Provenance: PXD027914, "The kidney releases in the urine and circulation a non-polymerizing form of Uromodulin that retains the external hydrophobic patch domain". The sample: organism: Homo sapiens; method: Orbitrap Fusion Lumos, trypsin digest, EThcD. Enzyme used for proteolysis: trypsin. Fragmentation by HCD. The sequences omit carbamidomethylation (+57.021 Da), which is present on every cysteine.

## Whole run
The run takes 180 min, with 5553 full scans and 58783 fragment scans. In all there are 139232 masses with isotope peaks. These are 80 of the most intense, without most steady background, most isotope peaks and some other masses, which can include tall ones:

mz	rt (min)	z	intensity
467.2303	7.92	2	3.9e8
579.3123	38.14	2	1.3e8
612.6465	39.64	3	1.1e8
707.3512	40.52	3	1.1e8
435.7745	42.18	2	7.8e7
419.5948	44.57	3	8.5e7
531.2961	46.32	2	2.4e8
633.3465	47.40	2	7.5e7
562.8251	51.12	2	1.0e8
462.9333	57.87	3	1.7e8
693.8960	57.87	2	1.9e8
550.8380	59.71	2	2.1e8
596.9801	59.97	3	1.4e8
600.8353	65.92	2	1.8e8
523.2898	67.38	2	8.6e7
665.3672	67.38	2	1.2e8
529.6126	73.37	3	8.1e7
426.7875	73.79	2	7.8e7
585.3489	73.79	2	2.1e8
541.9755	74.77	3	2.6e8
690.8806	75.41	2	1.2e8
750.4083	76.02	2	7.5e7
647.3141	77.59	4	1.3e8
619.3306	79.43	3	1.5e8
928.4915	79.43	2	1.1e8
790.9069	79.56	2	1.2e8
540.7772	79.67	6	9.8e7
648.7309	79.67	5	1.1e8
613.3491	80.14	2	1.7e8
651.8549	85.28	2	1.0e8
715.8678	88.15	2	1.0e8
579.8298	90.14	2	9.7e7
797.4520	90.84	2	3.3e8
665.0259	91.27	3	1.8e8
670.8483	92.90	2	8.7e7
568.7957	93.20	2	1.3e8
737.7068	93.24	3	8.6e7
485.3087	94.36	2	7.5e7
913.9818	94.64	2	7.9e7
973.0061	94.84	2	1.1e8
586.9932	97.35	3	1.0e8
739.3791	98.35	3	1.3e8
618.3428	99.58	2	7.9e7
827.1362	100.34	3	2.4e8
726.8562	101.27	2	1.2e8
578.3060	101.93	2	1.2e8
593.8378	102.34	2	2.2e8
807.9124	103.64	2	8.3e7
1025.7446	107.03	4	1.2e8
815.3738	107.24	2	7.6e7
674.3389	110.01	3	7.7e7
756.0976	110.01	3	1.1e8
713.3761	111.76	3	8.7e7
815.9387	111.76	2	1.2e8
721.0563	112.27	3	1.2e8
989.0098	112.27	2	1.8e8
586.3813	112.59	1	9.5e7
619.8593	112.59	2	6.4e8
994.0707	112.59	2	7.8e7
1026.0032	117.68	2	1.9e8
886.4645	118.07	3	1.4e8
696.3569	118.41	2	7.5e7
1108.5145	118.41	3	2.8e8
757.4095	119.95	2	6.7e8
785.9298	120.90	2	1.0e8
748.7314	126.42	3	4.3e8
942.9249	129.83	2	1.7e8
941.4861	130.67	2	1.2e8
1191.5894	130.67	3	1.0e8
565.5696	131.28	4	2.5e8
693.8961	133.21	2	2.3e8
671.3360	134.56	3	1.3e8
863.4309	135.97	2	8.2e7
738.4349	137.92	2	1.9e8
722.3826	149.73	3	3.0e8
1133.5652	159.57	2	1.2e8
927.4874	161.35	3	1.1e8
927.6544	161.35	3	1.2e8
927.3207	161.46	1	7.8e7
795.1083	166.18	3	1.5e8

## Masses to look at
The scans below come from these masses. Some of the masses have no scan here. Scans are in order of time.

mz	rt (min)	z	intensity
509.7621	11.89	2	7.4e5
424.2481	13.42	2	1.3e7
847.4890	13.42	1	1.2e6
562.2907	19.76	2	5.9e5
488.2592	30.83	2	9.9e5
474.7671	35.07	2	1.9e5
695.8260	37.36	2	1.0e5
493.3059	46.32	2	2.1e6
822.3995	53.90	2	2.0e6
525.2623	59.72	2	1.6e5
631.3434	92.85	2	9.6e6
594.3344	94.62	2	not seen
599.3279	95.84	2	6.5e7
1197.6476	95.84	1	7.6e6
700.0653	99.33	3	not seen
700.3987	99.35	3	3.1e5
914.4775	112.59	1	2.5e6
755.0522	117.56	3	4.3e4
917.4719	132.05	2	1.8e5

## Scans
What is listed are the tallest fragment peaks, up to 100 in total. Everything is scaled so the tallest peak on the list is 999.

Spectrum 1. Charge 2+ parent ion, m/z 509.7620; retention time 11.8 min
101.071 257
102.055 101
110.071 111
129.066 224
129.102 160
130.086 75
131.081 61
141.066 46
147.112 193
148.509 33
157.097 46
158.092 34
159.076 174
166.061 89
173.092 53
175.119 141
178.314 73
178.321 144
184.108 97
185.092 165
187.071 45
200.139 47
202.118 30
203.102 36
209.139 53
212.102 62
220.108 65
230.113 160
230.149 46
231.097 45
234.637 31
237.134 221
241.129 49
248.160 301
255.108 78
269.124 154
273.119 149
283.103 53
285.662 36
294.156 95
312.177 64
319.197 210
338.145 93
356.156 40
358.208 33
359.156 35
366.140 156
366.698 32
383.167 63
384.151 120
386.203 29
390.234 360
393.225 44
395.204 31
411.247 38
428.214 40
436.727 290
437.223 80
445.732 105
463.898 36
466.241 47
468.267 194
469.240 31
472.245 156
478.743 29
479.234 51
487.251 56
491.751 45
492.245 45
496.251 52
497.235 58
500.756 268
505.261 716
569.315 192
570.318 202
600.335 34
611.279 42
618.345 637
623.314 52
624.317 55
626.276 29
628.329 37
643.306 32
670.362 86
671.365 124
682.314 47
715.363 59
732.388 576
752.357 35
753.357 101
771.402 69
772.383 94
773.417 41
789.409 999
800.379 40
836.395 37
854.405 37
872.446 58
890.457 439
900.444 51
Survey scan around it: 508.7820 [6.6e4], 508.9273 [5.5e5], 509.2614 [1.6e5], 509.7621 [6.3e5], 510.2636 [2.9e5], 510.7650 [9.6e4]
Marked peaks:
ion	m/z
y1 +K	147.11
y2 +T	248.16
y3 +A	319.20
y4 +A	390.23
y5 +D	505.26
y6 +I	618.35
y7 +N	732.39
y7++	366.70
y8 +G	789.41
y8++	395.20
y9 +T	890.46
y9++	445.73
b2 +GA	129.07
b3 +T	230.11
y1-H2O	129.10
y1-NH3	130.09
y2-H2O	230.15
y5-H2O	487.25
y6-H2O	600.34
y7-NH3	715.36
y8-H2O	771.40
y8-NH3	772.38
y8-H2O++	386.20
y9-H2O	872.45
y9-H2O++	436.73
y9-NH3++	437.22
y10-H2O++	472.25
b3-H2O	212.10
b4-H2O	269.12
b5-H2O	383.17
b5-NH3	384.15
b6-H2O	496.25
b6-NH3	497.24
b7-H2O	611.28
b8-H2O	682.31
b9-H2O	753.36
b10-H2O	854.41
a2	101.07
a3	202.12
precursor-H2O++	500.76
int. TG-CO	131.08
int. TG-H2O	141.07
int. TG	159.08
int. AT	173.09
int. DA	187.07
int. TGN-H2O	255.11
int. TGN	273.12
int. DAAT	359.16
ID: GATGNIDAATK, confident, 99%

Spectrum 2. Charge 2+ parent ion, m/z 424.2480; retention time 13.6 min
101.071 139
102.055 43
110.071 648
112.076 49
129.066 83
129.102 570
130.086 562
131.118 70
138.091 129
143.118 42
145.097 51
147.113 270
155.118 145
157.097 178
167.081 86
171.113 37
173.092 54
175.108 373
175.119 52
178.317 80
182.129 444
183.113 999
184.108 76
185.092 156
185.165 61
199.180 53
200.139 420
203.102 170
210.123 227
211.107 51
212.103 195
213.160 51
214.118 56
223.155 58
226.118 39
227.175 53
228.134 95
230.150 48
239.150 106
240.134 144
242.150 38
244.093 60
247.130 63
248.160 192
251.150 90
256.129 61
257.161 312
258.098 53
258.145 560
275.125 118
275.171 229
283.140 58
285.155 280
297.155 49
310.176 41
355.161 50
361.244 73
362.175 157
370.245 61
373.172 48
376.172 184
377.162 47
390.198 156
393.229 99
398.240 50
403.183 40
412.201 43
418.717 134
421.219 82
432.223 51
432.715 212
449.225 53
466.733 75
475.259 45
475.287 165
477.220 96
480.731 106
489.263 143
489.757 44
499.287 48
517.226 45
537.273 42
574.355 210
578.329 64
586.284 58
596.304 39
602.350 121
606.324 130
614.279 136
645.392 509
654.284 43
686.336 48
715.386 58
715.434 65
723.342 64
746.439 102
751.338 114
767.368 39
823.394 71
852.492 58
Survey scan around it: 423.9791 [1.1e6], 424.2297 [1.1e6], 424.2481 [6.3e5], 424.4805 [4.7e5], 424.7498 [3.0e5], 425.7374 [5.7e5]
Marked peaks:
ion	m/z
y1 +K	147.11
y2 +T	248.16
y3 +I	361.24
y4 +N	475.29
y5 +V	574.36
y6 +A	645.39
y7 +T	746.44
b2 +TT	203.10
y1-H2O	129.10
y1-NH3	130.09
y2-H2O	230.15
b2-H2O	185.09
b3-H2O	256.13
a2	175.11
int. AVN	285.16
int. AVNI	398.24
ID: TTAVNITK, confident, 99%
Likely also present: QVPNAGHHHLLVDQK, 4+, precursor 423.98. Ions: b2 228.13, y2 275.17, y3 390.20, y4 489.26, y5 602.35, y6 715.43, y7 852.49

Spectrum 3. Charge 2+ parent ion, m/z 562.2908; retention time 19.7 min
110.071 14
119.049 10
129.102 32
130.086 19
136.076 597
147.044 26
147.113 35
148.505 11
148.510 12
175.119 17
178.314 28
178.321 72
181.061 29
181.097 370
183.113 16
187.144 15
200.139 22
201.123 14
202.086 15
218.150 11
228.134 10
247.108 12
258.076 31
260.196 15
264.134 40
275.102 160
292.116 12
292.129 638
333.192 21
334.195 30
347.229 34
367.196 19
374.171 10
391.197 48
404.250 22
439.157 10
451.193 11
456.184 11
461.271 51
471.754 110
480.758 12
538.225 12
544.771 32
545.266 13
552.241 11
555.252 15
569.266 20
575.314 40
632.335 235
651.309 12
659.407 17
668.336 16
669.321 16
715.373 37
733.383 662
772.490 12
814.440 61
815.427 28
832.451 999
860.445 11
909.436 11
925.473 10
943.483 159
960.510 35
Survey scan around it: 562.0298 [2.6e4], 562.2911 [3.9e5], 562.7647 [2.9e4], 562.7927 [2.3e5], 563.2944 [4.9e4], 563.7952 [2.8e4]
Marked peaks:
ion	m/z
y1 +K	147.11
y2 +I	260.20
y3 +S	347.23
y4 +G	404.25
y5 +G	461.27
y6 +N	575.31
y7 +G	632.34
y8 +T	733.38
y8++	367.20
y9 +V	832.45
y10 +Q	960.51
y10++	480.76
b2 +YQ	292.13
b3 +V	391.20
y1-H2O	129.10
y1-NH3	130.09
y8-H2O	715.37
y9-H2O	814.44
y9-NH3	815.43
y10-NH3	943.48
y10-H2O++	471.75
b2-NH3	275.10
b3-NH3	374.17
a2	264.13
int. VT-H2O	183.11
int. QV-CO	200.14
int. VT	201.12
int. QV	228.13
immonium Y	136.08
ID: YQVTGNGGSIK, confident, 99%

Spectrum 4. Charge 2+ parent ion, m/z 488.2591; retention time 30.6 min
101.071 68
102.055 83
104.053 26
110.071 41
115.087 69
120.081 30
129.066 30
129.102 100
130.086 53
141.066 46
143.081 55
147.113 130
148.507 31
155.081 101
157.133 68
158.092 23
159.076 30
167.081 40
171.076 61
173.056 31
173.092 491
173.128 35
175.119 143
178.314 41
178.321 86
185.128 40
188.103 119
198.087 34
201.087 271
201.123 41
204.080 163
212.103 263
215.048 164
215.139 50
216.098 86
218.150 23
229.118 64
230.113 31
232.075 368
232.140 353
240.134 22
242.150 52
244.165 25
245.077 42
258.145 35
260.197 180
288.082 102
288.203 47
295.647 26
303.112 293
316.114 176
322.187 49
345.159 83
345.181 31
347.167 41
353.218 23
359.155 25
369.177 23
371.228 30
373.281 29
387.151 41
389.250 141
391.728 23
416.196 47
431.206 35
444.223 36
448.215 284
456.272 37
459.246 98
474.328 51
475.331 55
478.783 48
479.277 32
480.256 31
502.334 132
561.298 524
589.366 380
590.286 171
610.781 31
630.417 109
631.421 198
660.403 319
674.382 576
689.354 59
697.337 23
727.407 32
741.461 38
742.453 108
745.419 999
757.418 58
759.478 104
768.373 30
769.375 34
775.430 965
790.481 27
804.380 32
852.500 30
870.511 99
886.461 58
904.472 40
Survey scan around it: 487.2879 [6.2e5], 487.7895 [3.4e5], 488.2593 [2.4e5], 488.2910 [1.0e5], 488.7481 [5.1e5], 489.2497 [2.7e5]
Marked peaks:
ion	m/z
y1 +R	175.12
y2 +I	288.20
y3 +T	389.25
y4 +L	502.33
y5 +S	589.37
y6 +A	660.40
y7 +D	775.43
y8 +E	904.47
b2 +AE	201.09
b3 +D	316.11
b4 +A	387.15
y1-NH3	158.09
y7-H2O	757.42
y8-H2O	886.46
y8-NH3++	444.22
a2	173.09
a4	359.16
immonium E	102.06
ID: AEDASLTIR, confident, 99%
Likely also present: ACALLTDGR, 2+, precursor 488.75. Ions: b2 232.08, y2 232.14, b3 303.11, y3 347.17, b4 416.20, y4 448.22, y5 561.30, y6 674.38, y7 745.42

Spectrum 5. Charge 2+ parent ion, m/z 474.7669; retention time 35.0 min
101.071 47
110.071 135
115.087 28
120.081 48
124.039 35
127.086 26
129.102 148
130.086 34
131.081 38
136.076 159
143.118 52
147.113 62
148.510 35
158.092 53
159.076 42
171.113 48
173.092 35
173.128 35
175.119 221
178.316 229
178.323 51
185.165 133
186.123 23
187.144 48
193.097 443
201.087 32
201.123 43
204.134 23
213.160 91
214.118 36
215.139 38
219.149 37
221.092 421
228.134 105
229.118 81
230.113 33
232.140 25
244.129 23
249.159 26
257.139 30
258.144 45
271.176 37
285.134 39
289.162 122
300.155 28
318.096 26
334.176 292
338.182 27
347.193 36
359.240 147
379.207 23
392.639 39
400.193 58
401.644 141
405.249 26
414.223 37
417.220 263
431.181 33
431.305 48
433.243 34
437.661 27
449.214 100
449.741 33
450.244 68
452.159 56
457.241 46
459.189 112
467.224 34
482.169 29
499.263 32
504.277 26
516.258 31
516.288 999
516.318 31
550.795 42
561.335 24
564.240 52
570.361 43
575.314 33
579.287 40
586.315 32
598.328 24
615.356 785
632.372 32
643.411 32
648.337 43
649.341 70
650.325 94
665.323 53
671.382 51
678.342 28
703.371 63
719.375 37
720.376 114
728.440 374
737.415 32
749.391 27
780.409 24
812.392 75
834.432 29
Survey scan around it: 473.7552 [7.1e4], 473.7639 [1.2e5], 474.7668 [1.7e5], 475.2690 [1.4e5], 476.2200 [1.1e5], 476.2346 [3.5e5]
Marked peaks:
ion	m/z
y1 +R	175.12
y2 +G	232.14
y3 +G	289.16
y4 +Q	417.22
y5 +V	516.29
y6 +V	615.36
y7 +L	728.44
b2 +GY	221.09
b3 +L	334.18
b4 +V	433.24
y1-NH3	158.09
y4-NH3	400.19
y5-NH3	499.26
y6-NH3	598.33
a2	193.10
a4	405.25
int. LV-CO	185.17
int. LV	213.16
int. VQ	228.13
immonium Q	101.07
immonium Y	136.08
ID: GYLVVQGGR, confident, 99%

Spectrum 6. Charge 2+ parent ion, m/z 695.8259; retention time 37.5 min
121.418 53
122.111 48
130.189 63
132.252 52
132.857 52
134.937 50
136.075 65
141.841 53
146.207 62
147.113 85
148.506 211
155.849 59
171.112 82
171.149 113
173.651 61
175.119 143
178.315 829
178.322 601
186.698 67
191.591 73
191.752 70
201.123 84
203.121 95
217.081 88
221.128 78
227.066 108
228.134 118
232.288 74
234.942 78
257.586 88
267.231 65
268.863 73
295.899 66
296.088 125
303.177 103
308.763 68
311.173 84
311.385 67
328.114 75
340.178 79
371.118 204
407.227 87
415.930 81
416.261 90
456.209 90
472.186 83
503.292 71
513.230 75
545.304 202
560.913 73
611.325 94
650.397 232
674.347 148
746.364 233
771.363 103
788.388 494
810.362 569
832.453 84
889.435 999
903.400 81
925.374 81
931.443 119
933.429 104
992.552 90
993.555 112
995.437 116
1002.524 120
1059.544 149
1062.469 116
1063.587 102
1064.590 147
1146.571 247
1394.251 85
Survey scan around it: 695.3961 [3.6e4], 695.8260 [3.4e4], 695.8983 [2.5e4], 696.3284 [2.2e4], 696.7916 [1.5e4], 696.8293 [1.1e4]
Marked peaks:
ion	m/z
y1 +R	175.12
y2 +Q	303.18
y3 +L	416.26
y4 +E	545.30
y5 +E	674.35
y6 +N	788.39
y7 +T	889.44
y8 +L	1002.52
y9 +G	1059.54
y10 +S	1146.57
y6-NH3	771.36
b2-H2O	227.07
b4-H2O	371.12
a2	217.08
ID: EDSGLTNEELQR, confident, 99%

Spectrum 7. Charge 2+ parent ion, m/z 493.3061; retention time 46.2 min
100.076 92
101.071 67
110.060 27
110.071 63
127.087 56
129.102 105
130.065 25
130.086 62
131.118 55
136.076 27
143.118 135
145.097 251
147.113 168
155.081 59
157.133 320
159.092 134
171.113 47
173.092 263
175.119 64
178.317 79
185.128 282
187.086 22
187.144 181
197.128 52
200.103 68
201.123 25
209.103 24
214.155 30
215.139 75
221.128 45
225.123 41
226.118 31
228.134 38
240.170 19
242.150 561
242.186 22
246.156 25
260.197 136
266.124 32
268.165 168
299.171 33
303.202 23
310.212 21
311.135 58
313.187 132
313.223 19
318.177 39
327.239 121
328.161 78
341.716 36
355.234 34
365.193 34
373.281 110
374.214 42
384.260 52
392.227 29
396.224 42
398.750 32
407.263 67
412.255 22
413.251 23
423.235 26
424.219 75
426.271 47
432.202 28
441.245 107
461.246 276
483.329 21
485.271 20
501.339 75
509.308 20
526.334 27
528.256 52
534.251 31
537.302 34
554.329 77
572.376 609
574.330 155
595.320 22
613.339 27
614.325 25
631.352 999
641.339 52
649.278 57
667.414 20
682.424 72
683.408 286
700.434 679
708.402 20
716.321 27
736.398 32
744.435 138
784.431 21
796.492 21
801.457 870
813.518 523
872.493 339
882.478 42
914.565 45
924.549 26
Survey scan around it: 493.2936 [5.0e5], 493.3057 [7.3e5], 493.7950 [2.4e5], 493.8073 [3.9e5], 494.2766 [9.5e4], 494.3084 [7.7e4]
Marked peaks:
ion	m/z
y1 +K	147.11
y2 +L	260.20
y3 +I	373.28
y4 +Q	501.34
y5 +A	572.38
y6 +Q	700.43
y7 +L	813.52
y7++	407.26
y8 +T	914.57
b2 +AT	173.09
b5 +LQA	485.27
y1-H2O	129.10
y1-NH3	130.09
y2-H2O	242.19
y4-H2O	483.33
y6-NH3	683.41
y7-NH3	796.49
y7-NH3++	398.75
b2-H2O	155.08
b3-H2O	268.17
b4-H2O	396.22
b6-H2O	595.32
b7-H2O	708.40
a2	145.10
int. LQA	313.19
int. QAQ	328.16
int. AQIL	426.27
int. LQAQ	441.25
immonium Q	101.07
ID: ATLQAQILK, confident, 99%
Likely also present: LAGLGLSQAR, 2+, precursor 493.29. Ions: y1 175.12, b2 185.13, b3 242.15, y2 246.16, b4 355.23, y3 374.21, b5 412.26, y4 461.25, y5 574.33, y6 631.35, y7 744.44, y8 801.46, y9 872.49

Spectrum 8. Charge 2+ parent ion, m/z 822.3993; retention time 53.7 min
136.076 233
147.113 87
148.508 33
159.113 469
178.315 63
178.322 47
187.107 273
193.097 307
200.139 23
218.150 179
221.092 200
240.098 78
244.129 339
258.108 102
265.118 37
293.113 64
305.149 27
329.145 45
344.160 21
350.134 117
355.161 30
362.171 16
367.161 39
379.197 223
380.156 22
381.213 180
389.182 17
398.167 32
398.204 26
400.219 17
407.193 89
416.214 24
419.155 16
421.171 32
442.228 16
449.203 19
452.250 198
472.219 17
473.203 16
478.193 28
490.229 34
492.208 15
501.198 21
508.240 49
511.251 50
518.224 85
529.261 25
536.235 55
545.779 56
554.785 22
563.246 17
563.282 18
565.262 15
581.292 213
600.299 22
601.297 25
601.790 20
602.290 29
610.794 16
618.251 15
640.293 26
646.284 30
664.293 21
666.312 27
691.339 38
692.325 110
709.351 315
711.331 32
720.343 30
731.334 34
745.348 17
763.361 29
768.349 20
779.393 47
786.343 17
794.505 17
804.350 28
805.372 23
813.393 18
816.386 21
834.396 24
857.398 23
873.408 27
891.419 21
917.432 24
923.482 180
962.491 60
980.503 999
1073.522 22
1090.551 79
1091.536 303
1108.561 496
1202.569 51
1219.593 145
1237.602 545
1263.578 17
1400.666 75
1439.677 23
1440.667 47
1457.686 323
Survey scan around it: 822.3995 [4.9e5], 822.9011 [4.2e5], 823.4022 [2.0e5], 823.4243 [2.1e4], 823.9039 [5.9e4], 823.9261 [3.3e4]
Marked peaks:
ion	m/z
y1 +K	147.11
y2 +A	218.15
y3 +Y	381.21
y4 +A	452.25
y5 +E	581.29
y6 +Q	709.35
y8 +TI	923.48
y9 +G	980.50
y10 +Q	1108.56
y10++	554.79
y11 +E	1237.60
y12 +Y	1400.67
y13 +G	1457.69
b2 +SV	187.11
b3 +G	244.13
b4 +Y	407.19
b5 +E	536.24
b6 +Q	664.29
b12	1263.58
y2-H2O	200.14
y5-H2O	563.28
y6-H2O	691.34
y6-NH3	692.33
y9-H2O	962.49
y10-H2O	1090.55
y10-NH3	1091.54
y10-H2O++	545.78
y11-H2O	1219.59
y11-NH3++	610.79
y13-H2O	1439.68
y13-NH3	1440.67
y13-H2O++	720.34
b4-H2O	389.18
b5-H2O	518.22
b6-H2O	646.28
b8-H2O	804.35
b9-H2O	917.43
a2	159.11
a4	379.20
a5	508.24
precursor-H2O++	813.39
int. GY-CO	193.10
int. GY	221.09
int. EQ-H2O	240.10
int. EQ	258.11
int. YE-CO	265.12
int. YE	293.11
int. QEA	329.15
int. GYE	350.13
int. QGTI	400.22
int. YEQ	421.17
int. IQEA	442.23
int. VGYE	449.20
int. GYEQ	478.19
int. QEAY	492.21
immonium Y	136.08
ID: SVGYEQGTIQEAYAK, confident, 99%

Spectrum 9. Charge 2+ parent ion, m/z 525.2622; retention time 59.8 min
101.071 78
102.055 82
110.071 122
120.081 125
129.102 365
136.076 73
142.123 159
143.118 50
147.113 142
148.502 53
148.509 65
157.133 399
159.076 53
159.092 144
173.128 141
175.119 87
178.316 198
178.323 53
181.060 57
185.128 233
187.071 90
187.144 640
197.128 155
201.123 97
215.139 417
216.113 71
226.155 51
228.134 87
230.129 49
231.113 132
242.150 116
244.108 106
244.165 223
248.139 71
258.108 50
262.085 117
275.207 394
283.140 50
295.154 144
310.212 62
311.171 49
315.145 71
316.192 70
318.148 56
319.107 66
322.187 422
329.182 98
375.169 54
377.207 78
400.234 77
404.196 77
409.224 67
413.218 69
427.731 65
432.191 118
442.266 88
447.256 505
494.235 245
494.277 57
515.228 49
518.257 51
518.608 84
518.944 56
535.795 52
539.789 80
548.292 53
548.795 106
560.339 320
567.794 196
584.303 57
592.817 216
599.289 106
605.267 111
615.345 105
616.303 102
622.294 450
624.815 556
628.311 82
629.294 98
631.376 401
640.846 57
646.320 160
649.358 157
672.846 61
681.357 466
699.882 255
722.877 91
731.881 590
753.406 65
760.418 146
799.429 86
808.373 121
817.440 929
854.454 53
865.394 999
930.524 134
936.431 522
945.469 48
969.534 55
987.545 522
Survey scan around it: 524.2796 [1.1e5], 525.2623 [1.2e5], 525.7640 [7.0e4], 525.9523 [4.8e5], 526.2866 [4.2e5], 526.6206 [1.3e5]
Marked peaks:
ion	m/z
y1 +R	175.12
y2 +F	322.19
y4 +GD	494.24
y5 +Q	622.29
y6 +W	808.37
y7 +G	865.39
y8 +A	936.43
b2 +LA	185.13
b3 +G	242.15
y5-NH3	605.27
a2	157.13
int. AGW	315.15
immonium Q	101.07
immonium F	120.08
immonium W	159.09
ID: LAGWQGDFR, confident, 99%
Likely also present: ITLNM[Oxidation]GLGEAIGDKK, 3+, precursor 525.95. Ions: y1 147.11, b2 215.14, y2 275.21, b4 442.27, y4 447.26, y5 560.34, y6 631.38, b6 646.32, y7 760.42, y8 817.44, y9 930.52, b9 945.47, y10 987.55

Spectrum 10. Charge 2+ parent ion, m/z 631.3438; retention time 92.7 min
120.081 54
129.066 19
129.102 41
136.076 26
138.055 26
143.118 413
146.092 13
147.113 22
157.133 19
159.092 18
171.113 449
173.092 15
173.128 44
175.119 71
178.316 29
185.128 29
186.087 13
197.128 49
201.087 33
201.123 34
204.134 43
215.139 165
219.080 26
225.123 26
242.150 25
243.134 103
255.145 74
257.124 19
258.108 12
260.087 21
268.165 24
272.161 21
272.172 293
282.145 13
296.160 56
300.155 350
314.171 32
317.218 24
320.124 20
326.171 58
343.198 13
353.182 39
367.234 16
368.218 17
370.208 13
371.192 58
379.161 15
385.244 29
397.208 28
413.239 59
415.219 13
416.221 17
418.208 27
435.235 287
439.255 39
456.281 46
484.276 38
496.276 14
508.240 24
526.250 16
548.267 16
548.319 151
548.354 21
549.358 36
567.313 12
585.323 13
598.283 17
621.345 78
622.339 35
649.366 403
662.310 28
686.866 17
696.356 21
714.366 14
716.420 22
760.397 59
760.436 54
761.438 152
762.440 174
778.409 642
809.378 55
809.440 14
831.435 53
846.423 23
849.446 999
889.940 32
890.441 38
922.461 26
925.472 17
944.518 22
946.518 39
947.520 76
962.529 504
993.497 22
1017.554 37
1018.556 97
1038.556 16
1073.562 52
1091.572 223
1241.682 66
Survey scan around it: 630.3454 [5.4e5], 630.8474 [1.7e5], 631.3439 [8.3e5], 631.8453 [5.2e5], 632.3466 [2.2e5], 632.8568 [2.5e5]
Marked peaks:
ion	m/z
y1 +R	175.12
y2 +P	272.17
y3 +Y	435.24
y4 +I	548.32
y5 +T	649.37
y6 +E	778.41
y7 +A	849.45
y8 +L	962.53
y9 +E	1091.57
b2 +GL	171.11
b3 +E	300.16
b4 +L	413.24
b5 +A	484.28
b7 +ET	714.37
y2-NH3	255.15
y3-NH3	418.21
y6-H2O	760.40
y7-H2O	831.44
y7-H2O++	416.22
y8-H2O	944.52
y9-H2O	1073.56
b3-H2O	282.15
b7-H2O	696.36
b8-H2O	809.44
a2	143.12
a3	272.16
a4	385.24
a5	456.28
precursor-H2O++	622.34
int. LA-CO	157.13
int. AE-CO	173.09
int. LA	185.13
int. TI-H2O	197.13
int. AE	201.09
int. TI	215.14
int. LAET	415.22
immonium Y	136.08
ID: GLELAETIYPR, likely, 75%; GLELAETLYPR, unlikely, 25%
Likely also present: ELAGQPDLLFR, 2+, precursor 629.84. Ions: b2 243.13, b3 314.17, b4 371.19, y4 548.35, y6 760.44

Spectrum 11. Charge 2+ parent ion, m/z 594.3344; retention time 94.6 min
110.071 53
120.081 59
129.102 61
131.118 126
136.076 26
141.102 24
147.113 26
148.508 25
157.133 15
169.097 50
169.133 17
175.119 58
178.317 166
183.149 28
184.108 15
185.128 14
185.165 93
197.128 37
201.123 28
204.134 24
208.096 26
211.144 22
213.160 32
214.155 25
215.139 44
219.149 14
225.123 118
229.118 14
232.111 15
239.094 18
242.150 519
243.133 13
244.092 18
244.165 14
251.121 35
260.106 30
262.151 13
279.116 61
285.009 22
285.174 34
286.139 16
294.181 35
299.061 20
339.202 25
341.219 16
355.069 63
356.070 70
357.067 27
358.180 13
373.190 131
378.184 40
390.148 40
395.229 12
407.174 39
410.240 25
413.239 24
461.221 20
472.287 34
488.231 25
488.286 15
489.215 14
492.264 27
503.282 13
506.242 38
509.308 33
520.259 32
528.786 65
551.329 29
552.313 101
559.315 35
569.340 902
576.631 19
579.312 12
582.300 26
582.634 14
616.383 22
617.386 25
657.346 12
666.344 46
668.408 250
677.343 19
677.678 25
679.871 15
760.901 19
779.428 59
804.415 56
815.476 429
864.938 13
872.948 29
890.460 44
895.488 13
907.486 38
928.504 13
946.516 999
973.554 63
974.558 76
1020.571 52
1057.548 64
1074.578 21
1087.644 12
Marked peaks:
ion	m/z
y1 +R	175.12
y2 +S	262.15
y4 +PL	472.29
y5 +P	569.34
y5++	285.17
y6 +V	668.41
y7 +F	815.48
y8 +M	946.52
y9 +Q	1074.58
b2 +IQ	242.15
b3 +M	373.19
b4 +F	520.26
y5-H2O	551.33
y5-NH3	552.31
y8-H2O	928.50
y9-NH3	1057.55
y9-H2O++	528.79
b2-NH3	225.12
a2	214.16
a4	492.26
int. VP-CO	169.13
int. PL-CO	183.15
int. VP	197.13
int. LS	201.12
int. PL	211.14
int. QM-CO	232.11
int. MF-CO	251.12
int. QM	260.11
int. MF	279.12
int. VPP	294.18
int. MFV	378.18
int. PPLS	395.23
int. QMF	407.17
int. QMFV	506.24
immonium F	120.08
ID: IQMFVPPLSR, confident, 99%

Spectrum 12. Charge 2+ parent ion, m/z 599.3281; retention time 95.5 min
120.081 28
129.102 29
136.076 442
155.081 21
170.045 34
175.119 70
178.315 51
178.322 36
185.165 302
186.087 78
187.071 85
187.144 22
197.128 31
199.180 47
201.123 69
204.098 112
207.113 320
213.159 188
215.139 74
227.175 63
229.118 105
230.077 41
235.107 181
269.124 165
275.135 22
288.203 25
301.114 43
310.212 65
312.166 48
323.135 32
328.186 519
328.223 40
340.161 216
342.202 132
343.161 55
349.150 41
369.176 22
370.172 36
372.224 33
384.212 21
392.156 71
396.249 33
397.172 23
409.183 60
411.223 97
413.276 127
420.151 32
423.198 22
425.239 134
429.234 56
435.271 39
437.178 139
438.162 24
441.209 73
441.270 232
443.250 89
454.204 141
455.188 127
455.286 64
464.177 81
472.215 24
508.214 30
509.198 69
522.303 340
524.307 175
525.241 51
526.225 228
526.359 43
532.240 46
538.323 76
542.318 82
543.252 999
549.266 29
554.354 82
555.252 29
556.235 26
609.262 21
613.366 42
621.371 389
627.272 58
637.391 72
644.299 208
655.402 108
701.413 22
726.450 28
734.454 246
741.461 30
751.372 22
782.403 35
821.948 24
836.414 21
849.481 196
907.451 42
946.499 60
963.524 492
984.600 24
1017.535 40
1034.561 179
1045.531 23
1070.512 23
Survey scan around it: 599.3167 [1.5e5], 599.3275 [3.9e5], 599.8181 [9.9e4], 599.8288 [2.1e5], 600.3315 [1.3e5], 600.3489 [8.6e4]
Marked peaks:
ion	m/z
y2 +NA	204.10
y3 +A	275.14
y6 +PGN	543.25
y7 +T	644.30
b2 +IV	213.16
b3 +D	328.19
b4 +L	441.27
b5 +L	554.35
b6 +T	655.40
y2-H2O	186.09
y2-NH3	187.07
y6-NH3	526.23
y7-NH3	627.27
b6-H2O	637.39
a2	185.17
a4	413.28
a5	526.36
int. PGN	269.12
int. LLT-H2O	310.21
int. LLT	328.22
int. PGNA	340.16
int. DLL	342.20
int. TPGN	370.17
int. DLLT	443.25
int. PGNAN	454.20
ID: IVDLLTPGNANA, confident, 99%

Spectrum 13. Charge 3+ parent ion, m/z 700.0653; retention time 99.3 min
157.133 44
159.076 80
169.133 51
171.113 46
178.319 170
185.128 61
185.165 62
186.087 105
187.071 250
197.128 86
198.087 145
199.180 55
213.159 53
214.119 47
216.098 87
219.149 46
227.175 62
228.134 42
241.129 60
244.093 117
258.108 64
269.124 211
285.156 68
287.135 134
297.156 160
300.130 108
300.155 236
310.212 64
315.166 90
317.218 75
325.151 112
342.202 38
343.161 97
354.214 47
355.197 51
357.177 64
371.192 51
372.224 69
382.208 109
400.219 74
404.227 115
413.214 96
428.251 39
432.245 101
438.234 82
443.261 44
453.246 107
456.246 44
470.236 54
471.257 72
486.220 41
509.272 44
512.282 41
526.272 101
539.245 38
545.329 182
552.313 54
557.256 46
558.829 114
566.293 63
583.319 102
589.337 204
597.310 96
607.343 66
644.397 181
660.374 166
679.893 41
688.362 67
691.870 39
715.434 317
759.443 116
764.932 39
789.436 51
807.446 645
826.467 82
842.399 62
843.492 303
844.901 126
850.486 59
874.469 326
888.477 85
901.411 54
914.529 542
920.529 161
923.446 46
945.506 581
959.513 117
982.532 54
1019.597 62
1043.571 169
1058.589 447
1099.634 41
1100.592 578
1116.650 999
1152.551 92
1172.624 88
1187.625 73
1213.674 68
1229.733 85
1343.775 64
Marked peaks:
ion	m/z
y5	526.27
y6 +A	597.31
y8 +PI	807.45
y8++	404.23
y9 +L	920.53
y10 +V	1019.60
y11 +P	1116.65
y11++	558.83
y12 +L	1229.73
y13 +N	1343.78
y15++ +NA	764.93
b3 +GGT	216.10
b4 +A	287.14
b5 +L	400.22
b6 +A	471.26
b11	982.53
y11-NH3	1099.63
b3-H2O	198.09
b4-H2O	269.12
b5-H2O	382.21
b6-H2O	453.25
b7-H2O	552.31
a5	372.22
a6	443.26
int. AVN	285.16
int. NAN	300.13
int. LPV	310.21
int. NANL	413.21
ID: GGTALAVNANLPVLPIAHNAGK, confident, 99%
Likely also present: GELGEAQAVLDAVK, 2+, precursor 700.38. Ions: b2 187.07, b3 300.16, y3 317.22, b4 357.18, y4 432.25, b5 486.22, y5 545.33, b6 557.26, y6 644.40, y7 715.43, y8 843.49, y9 914.53, y10 1043.57, y11 1100.59, y12 1213.67

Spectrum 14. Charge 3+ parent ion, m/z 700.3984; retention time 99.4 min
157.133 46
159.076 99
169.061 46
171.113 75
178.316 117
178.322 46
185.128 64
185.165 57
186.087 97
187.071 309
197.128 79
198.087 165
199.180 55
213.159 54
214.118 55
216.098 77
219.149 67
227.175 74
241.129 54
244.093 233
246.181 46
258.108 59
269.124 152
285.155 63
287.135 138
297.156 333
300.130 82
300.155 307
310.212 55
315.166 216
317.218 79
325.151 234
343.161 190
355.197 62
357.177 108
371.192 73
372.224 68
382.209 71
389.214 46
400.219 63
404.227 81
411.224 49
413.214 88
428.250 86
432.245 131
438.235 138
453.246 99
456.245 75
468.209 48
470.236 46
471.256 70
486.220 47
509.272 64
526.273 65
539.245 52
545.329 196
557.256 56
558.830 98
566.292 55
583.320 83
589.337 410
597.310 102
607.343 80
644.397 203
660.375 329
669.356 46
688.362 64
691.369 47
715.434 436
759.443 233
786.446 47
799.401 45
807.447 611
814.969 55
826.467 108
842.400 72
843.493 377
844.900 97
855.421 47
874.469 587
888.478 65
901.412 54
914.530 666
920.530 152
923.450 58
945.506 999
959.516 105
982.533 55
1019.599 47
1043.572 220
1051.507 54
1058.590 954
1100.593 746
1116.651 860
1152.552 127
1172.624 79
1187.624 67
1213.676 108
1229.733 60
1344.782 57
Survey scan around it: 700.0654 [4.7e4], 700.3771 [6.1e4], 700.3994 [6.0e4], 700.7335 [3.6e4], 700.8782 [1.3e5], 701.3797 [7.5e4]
Marked peaks:
ion	m/z
y4	389.21
y5 +H	526.27
y6 +A	597.31
y8 +PI	807.45
y8++	404.23
y9 +L	920.53
y10 +V	1019.60
y11 +P	1116.65
y11++	558.83
y12 +L	1229.73
b3 +GGT	216.10
b4 +A	287.14
b5 +L	400.22
b6 +A	471.26
b11	982.53
b3-H2O	198.09
b4-H2O	269.12
b5-H2O	382.21
b6-H2O	453.25
a5	372.22
ID: GGTALAVNANLPVLPIAHNAGK picked at isotope +1, probable, 85%; GGTALAVNADLPVLPIAHNAGK, unlikely, 10%

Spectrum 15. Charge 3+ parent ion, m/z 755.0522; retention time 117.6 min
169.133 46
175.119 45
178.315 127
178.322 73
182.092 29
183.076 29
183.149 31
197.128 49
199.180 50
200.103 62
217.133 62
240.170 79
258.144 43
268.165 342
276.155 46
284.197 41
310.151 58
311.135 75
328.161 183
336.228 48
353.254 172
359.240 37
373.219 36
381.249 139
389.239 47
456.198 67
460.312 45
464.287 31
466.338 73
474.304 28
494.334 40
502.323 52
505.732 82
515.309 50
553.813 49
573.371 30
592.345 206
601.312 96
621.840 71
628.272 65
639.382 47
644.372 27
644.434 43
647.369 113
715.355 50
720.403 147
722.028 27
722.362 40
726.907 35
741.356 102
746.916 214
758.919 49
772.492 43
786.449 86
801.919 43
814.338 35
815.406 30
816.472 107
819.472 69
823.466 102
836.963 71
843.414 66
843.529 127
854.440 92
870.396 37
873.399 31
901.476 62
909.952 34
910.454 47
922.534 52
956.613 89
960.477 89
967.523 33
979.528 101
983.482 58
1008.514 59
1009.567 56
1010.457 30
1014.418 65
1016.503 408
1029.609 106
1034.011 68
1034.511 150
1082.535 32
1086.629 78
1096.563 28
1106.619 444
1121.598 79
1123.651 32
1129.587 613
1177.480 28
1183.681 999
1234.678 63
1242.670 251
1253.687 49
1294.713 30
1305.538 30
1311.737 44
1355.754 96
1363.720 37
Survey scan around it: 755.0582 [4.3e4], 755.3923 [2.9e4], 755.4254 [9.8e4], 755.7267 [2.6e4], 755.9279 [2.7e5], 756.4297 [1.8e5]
Marked peaks:
ion	m/z
y1 +R	175.12
y4 +SVL	474.30
y5 +V	573.37
y7 +SY	823.47
y8 +V	922.53
y9 +S	1009.57
y10 +P	1106.62
y10++	553.81
y11 +F	1253.69
y14++ +PDH	801.92
y16++ +SE	909.95
y17++ +T	960.48
y18++ +F	1034.01
y19++ +P	1082.54
y19+++	722.03
b2 +VP	197.13
b8	873.40
b9 +H	1010.46
b9++	505.73
a2	169.13
y19+++ isotope	722.36
y16++ isotope	910.45
y18++ isotope	1034.51
ID: VPFTSEPDHFPSVSYVSVLR, probable, 90%
Likely also present: QAQPGPLVFVDLAR, 2+, precursor 755.92. Ions: b2 200.10, b3 328.16, y3 359.24, y6 720.40, y7 819.47, y9 1029.61, y10 1086.63, y11 1183.68, y12 1311.74

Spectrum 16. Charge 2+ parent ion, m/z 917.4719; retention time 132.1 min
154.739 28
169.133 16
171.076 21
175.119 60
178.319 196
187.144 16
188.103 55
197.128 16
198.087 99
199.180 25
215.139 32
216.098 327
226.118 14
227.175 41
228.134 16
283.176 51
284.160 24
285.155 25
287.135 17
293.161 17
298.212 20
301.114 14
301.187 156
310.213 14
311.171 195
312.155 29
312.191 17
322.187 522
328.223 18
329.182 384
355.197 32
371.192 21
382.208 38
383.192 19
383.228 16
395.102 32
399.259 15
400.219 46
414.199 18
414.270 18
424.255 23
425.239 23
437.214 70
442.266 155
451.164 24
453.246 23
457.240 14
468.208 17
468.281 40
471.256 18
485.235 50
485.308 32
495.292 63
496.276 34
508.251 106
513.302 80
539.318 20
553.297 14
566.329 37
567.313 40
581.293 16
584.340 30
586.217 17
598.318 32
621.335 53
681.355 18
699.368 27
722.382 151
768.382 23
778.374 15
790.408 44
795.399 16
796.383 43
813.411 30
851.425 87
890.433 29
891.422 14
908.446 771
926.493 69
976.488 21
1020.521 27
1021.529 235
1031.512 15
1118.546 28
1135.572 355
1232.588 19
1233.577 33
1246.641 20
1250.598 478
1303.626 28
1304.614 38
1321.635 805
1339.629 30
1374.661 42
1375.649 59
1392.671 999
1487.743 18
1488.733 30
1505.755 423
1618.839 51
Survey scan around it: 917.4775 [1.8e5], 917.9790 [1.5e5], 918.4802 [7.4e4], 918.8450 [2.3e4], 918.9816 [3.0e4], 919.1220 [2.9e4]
Marked peaks:
ion	m/z
y1 +R	175.12
y2 +F	322.19
y3 +D	437.21
y4 +A	508.25
y5 +I	621.34
y6 +T	722.38
y7 +E	851.43
y8 +G	908.45
y9 +I	1021.53
y10 +N	1135.57
y11 +D	1250.60
y12 +A	1321.64
y13 +A	1392.67
y14 +L	1505.76
y15 +L	1618.84
b2 +NT	216.10
b3 +L	329.18
b4 +L	442.27
b5 +A	513.30
b6 +A	584.34
b7 +D	699.37
b8 +N	813.41
b9 +I	926.49
y8-H2O	890.43
y8-NH3	891.42
y10-NH3	1118.55
y11-H2O	1232.59
y11-NH3	1233.58
y12-H2O	1303.63
y12-NH3	1304.61
y13-H2O	1374.66
y13-NH3	1375.65
y14-H2O	1487.74
y14-NH3	1488.73
b2-H2O	198.09
b3-H2O	311.17
b3-NH3	312.16
b4-H2O	424.26
b4-NH3	425.24
b5-H2O	495.29
b5-NH3	496.28
b6-H2O	566.33
b6-NH3	567.31
b7-H2O	681.36
b8-H2O	795.40
b8-NH3	796.38
a2	188.10
a3	301.19
a4	414.27
a5	485.31
int. TL-CO	187.14
int. TL-H2O	197.13
int. LL-CO	199.18
int. TL	215.14
int. LL	227.18
int. NI	228.13
int. NIG	285.16
int. LLA	298.21
int. ADN	301.11
int. TLL-H2O	310.21
int. TLL	328.22
int. LAAD	371.19
int. TLLA	399.26
int. ADNI	414.20
ID: NTLLAADNIGETIADFR, confident, 99%

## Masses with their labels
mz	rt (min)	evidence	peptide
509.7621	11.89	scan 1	GATGNIDAATK
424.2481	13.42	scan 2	TTAVNITK
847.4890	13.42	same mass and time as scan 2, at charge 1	TTAVNITK
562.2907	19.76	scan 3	YQVTGNGGSIK
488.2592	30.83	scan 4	AEDASLTIR
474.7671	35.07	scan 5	GYLVVQGGR
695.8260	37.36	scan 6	EDSGLTNEELQR
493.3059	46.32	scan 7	ATLQAQILK
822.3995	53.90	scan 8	SVGYEQGTIQEAYAK
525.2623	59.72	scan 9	LAGWQGDFR
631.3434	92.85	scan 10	GLELAETIYPR (I or L uncertain)
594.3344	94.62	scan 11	IQMFVPPLSR
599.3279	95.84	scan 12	IVDLLTPGNANA
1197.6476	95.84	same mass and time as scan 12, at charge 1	IVDLLTPGNANA
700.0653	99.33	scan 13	GGTALAVNANLPVLPIAHNAGK
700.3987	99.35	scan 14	GGTALAVNANLPVLPIAHNAGK picked at isotope +1
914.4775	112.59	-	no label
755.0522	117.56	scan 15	VPFTSEPDHFPSVSYVSVLR
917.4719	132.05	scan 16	NTLLAADNIGETIADFR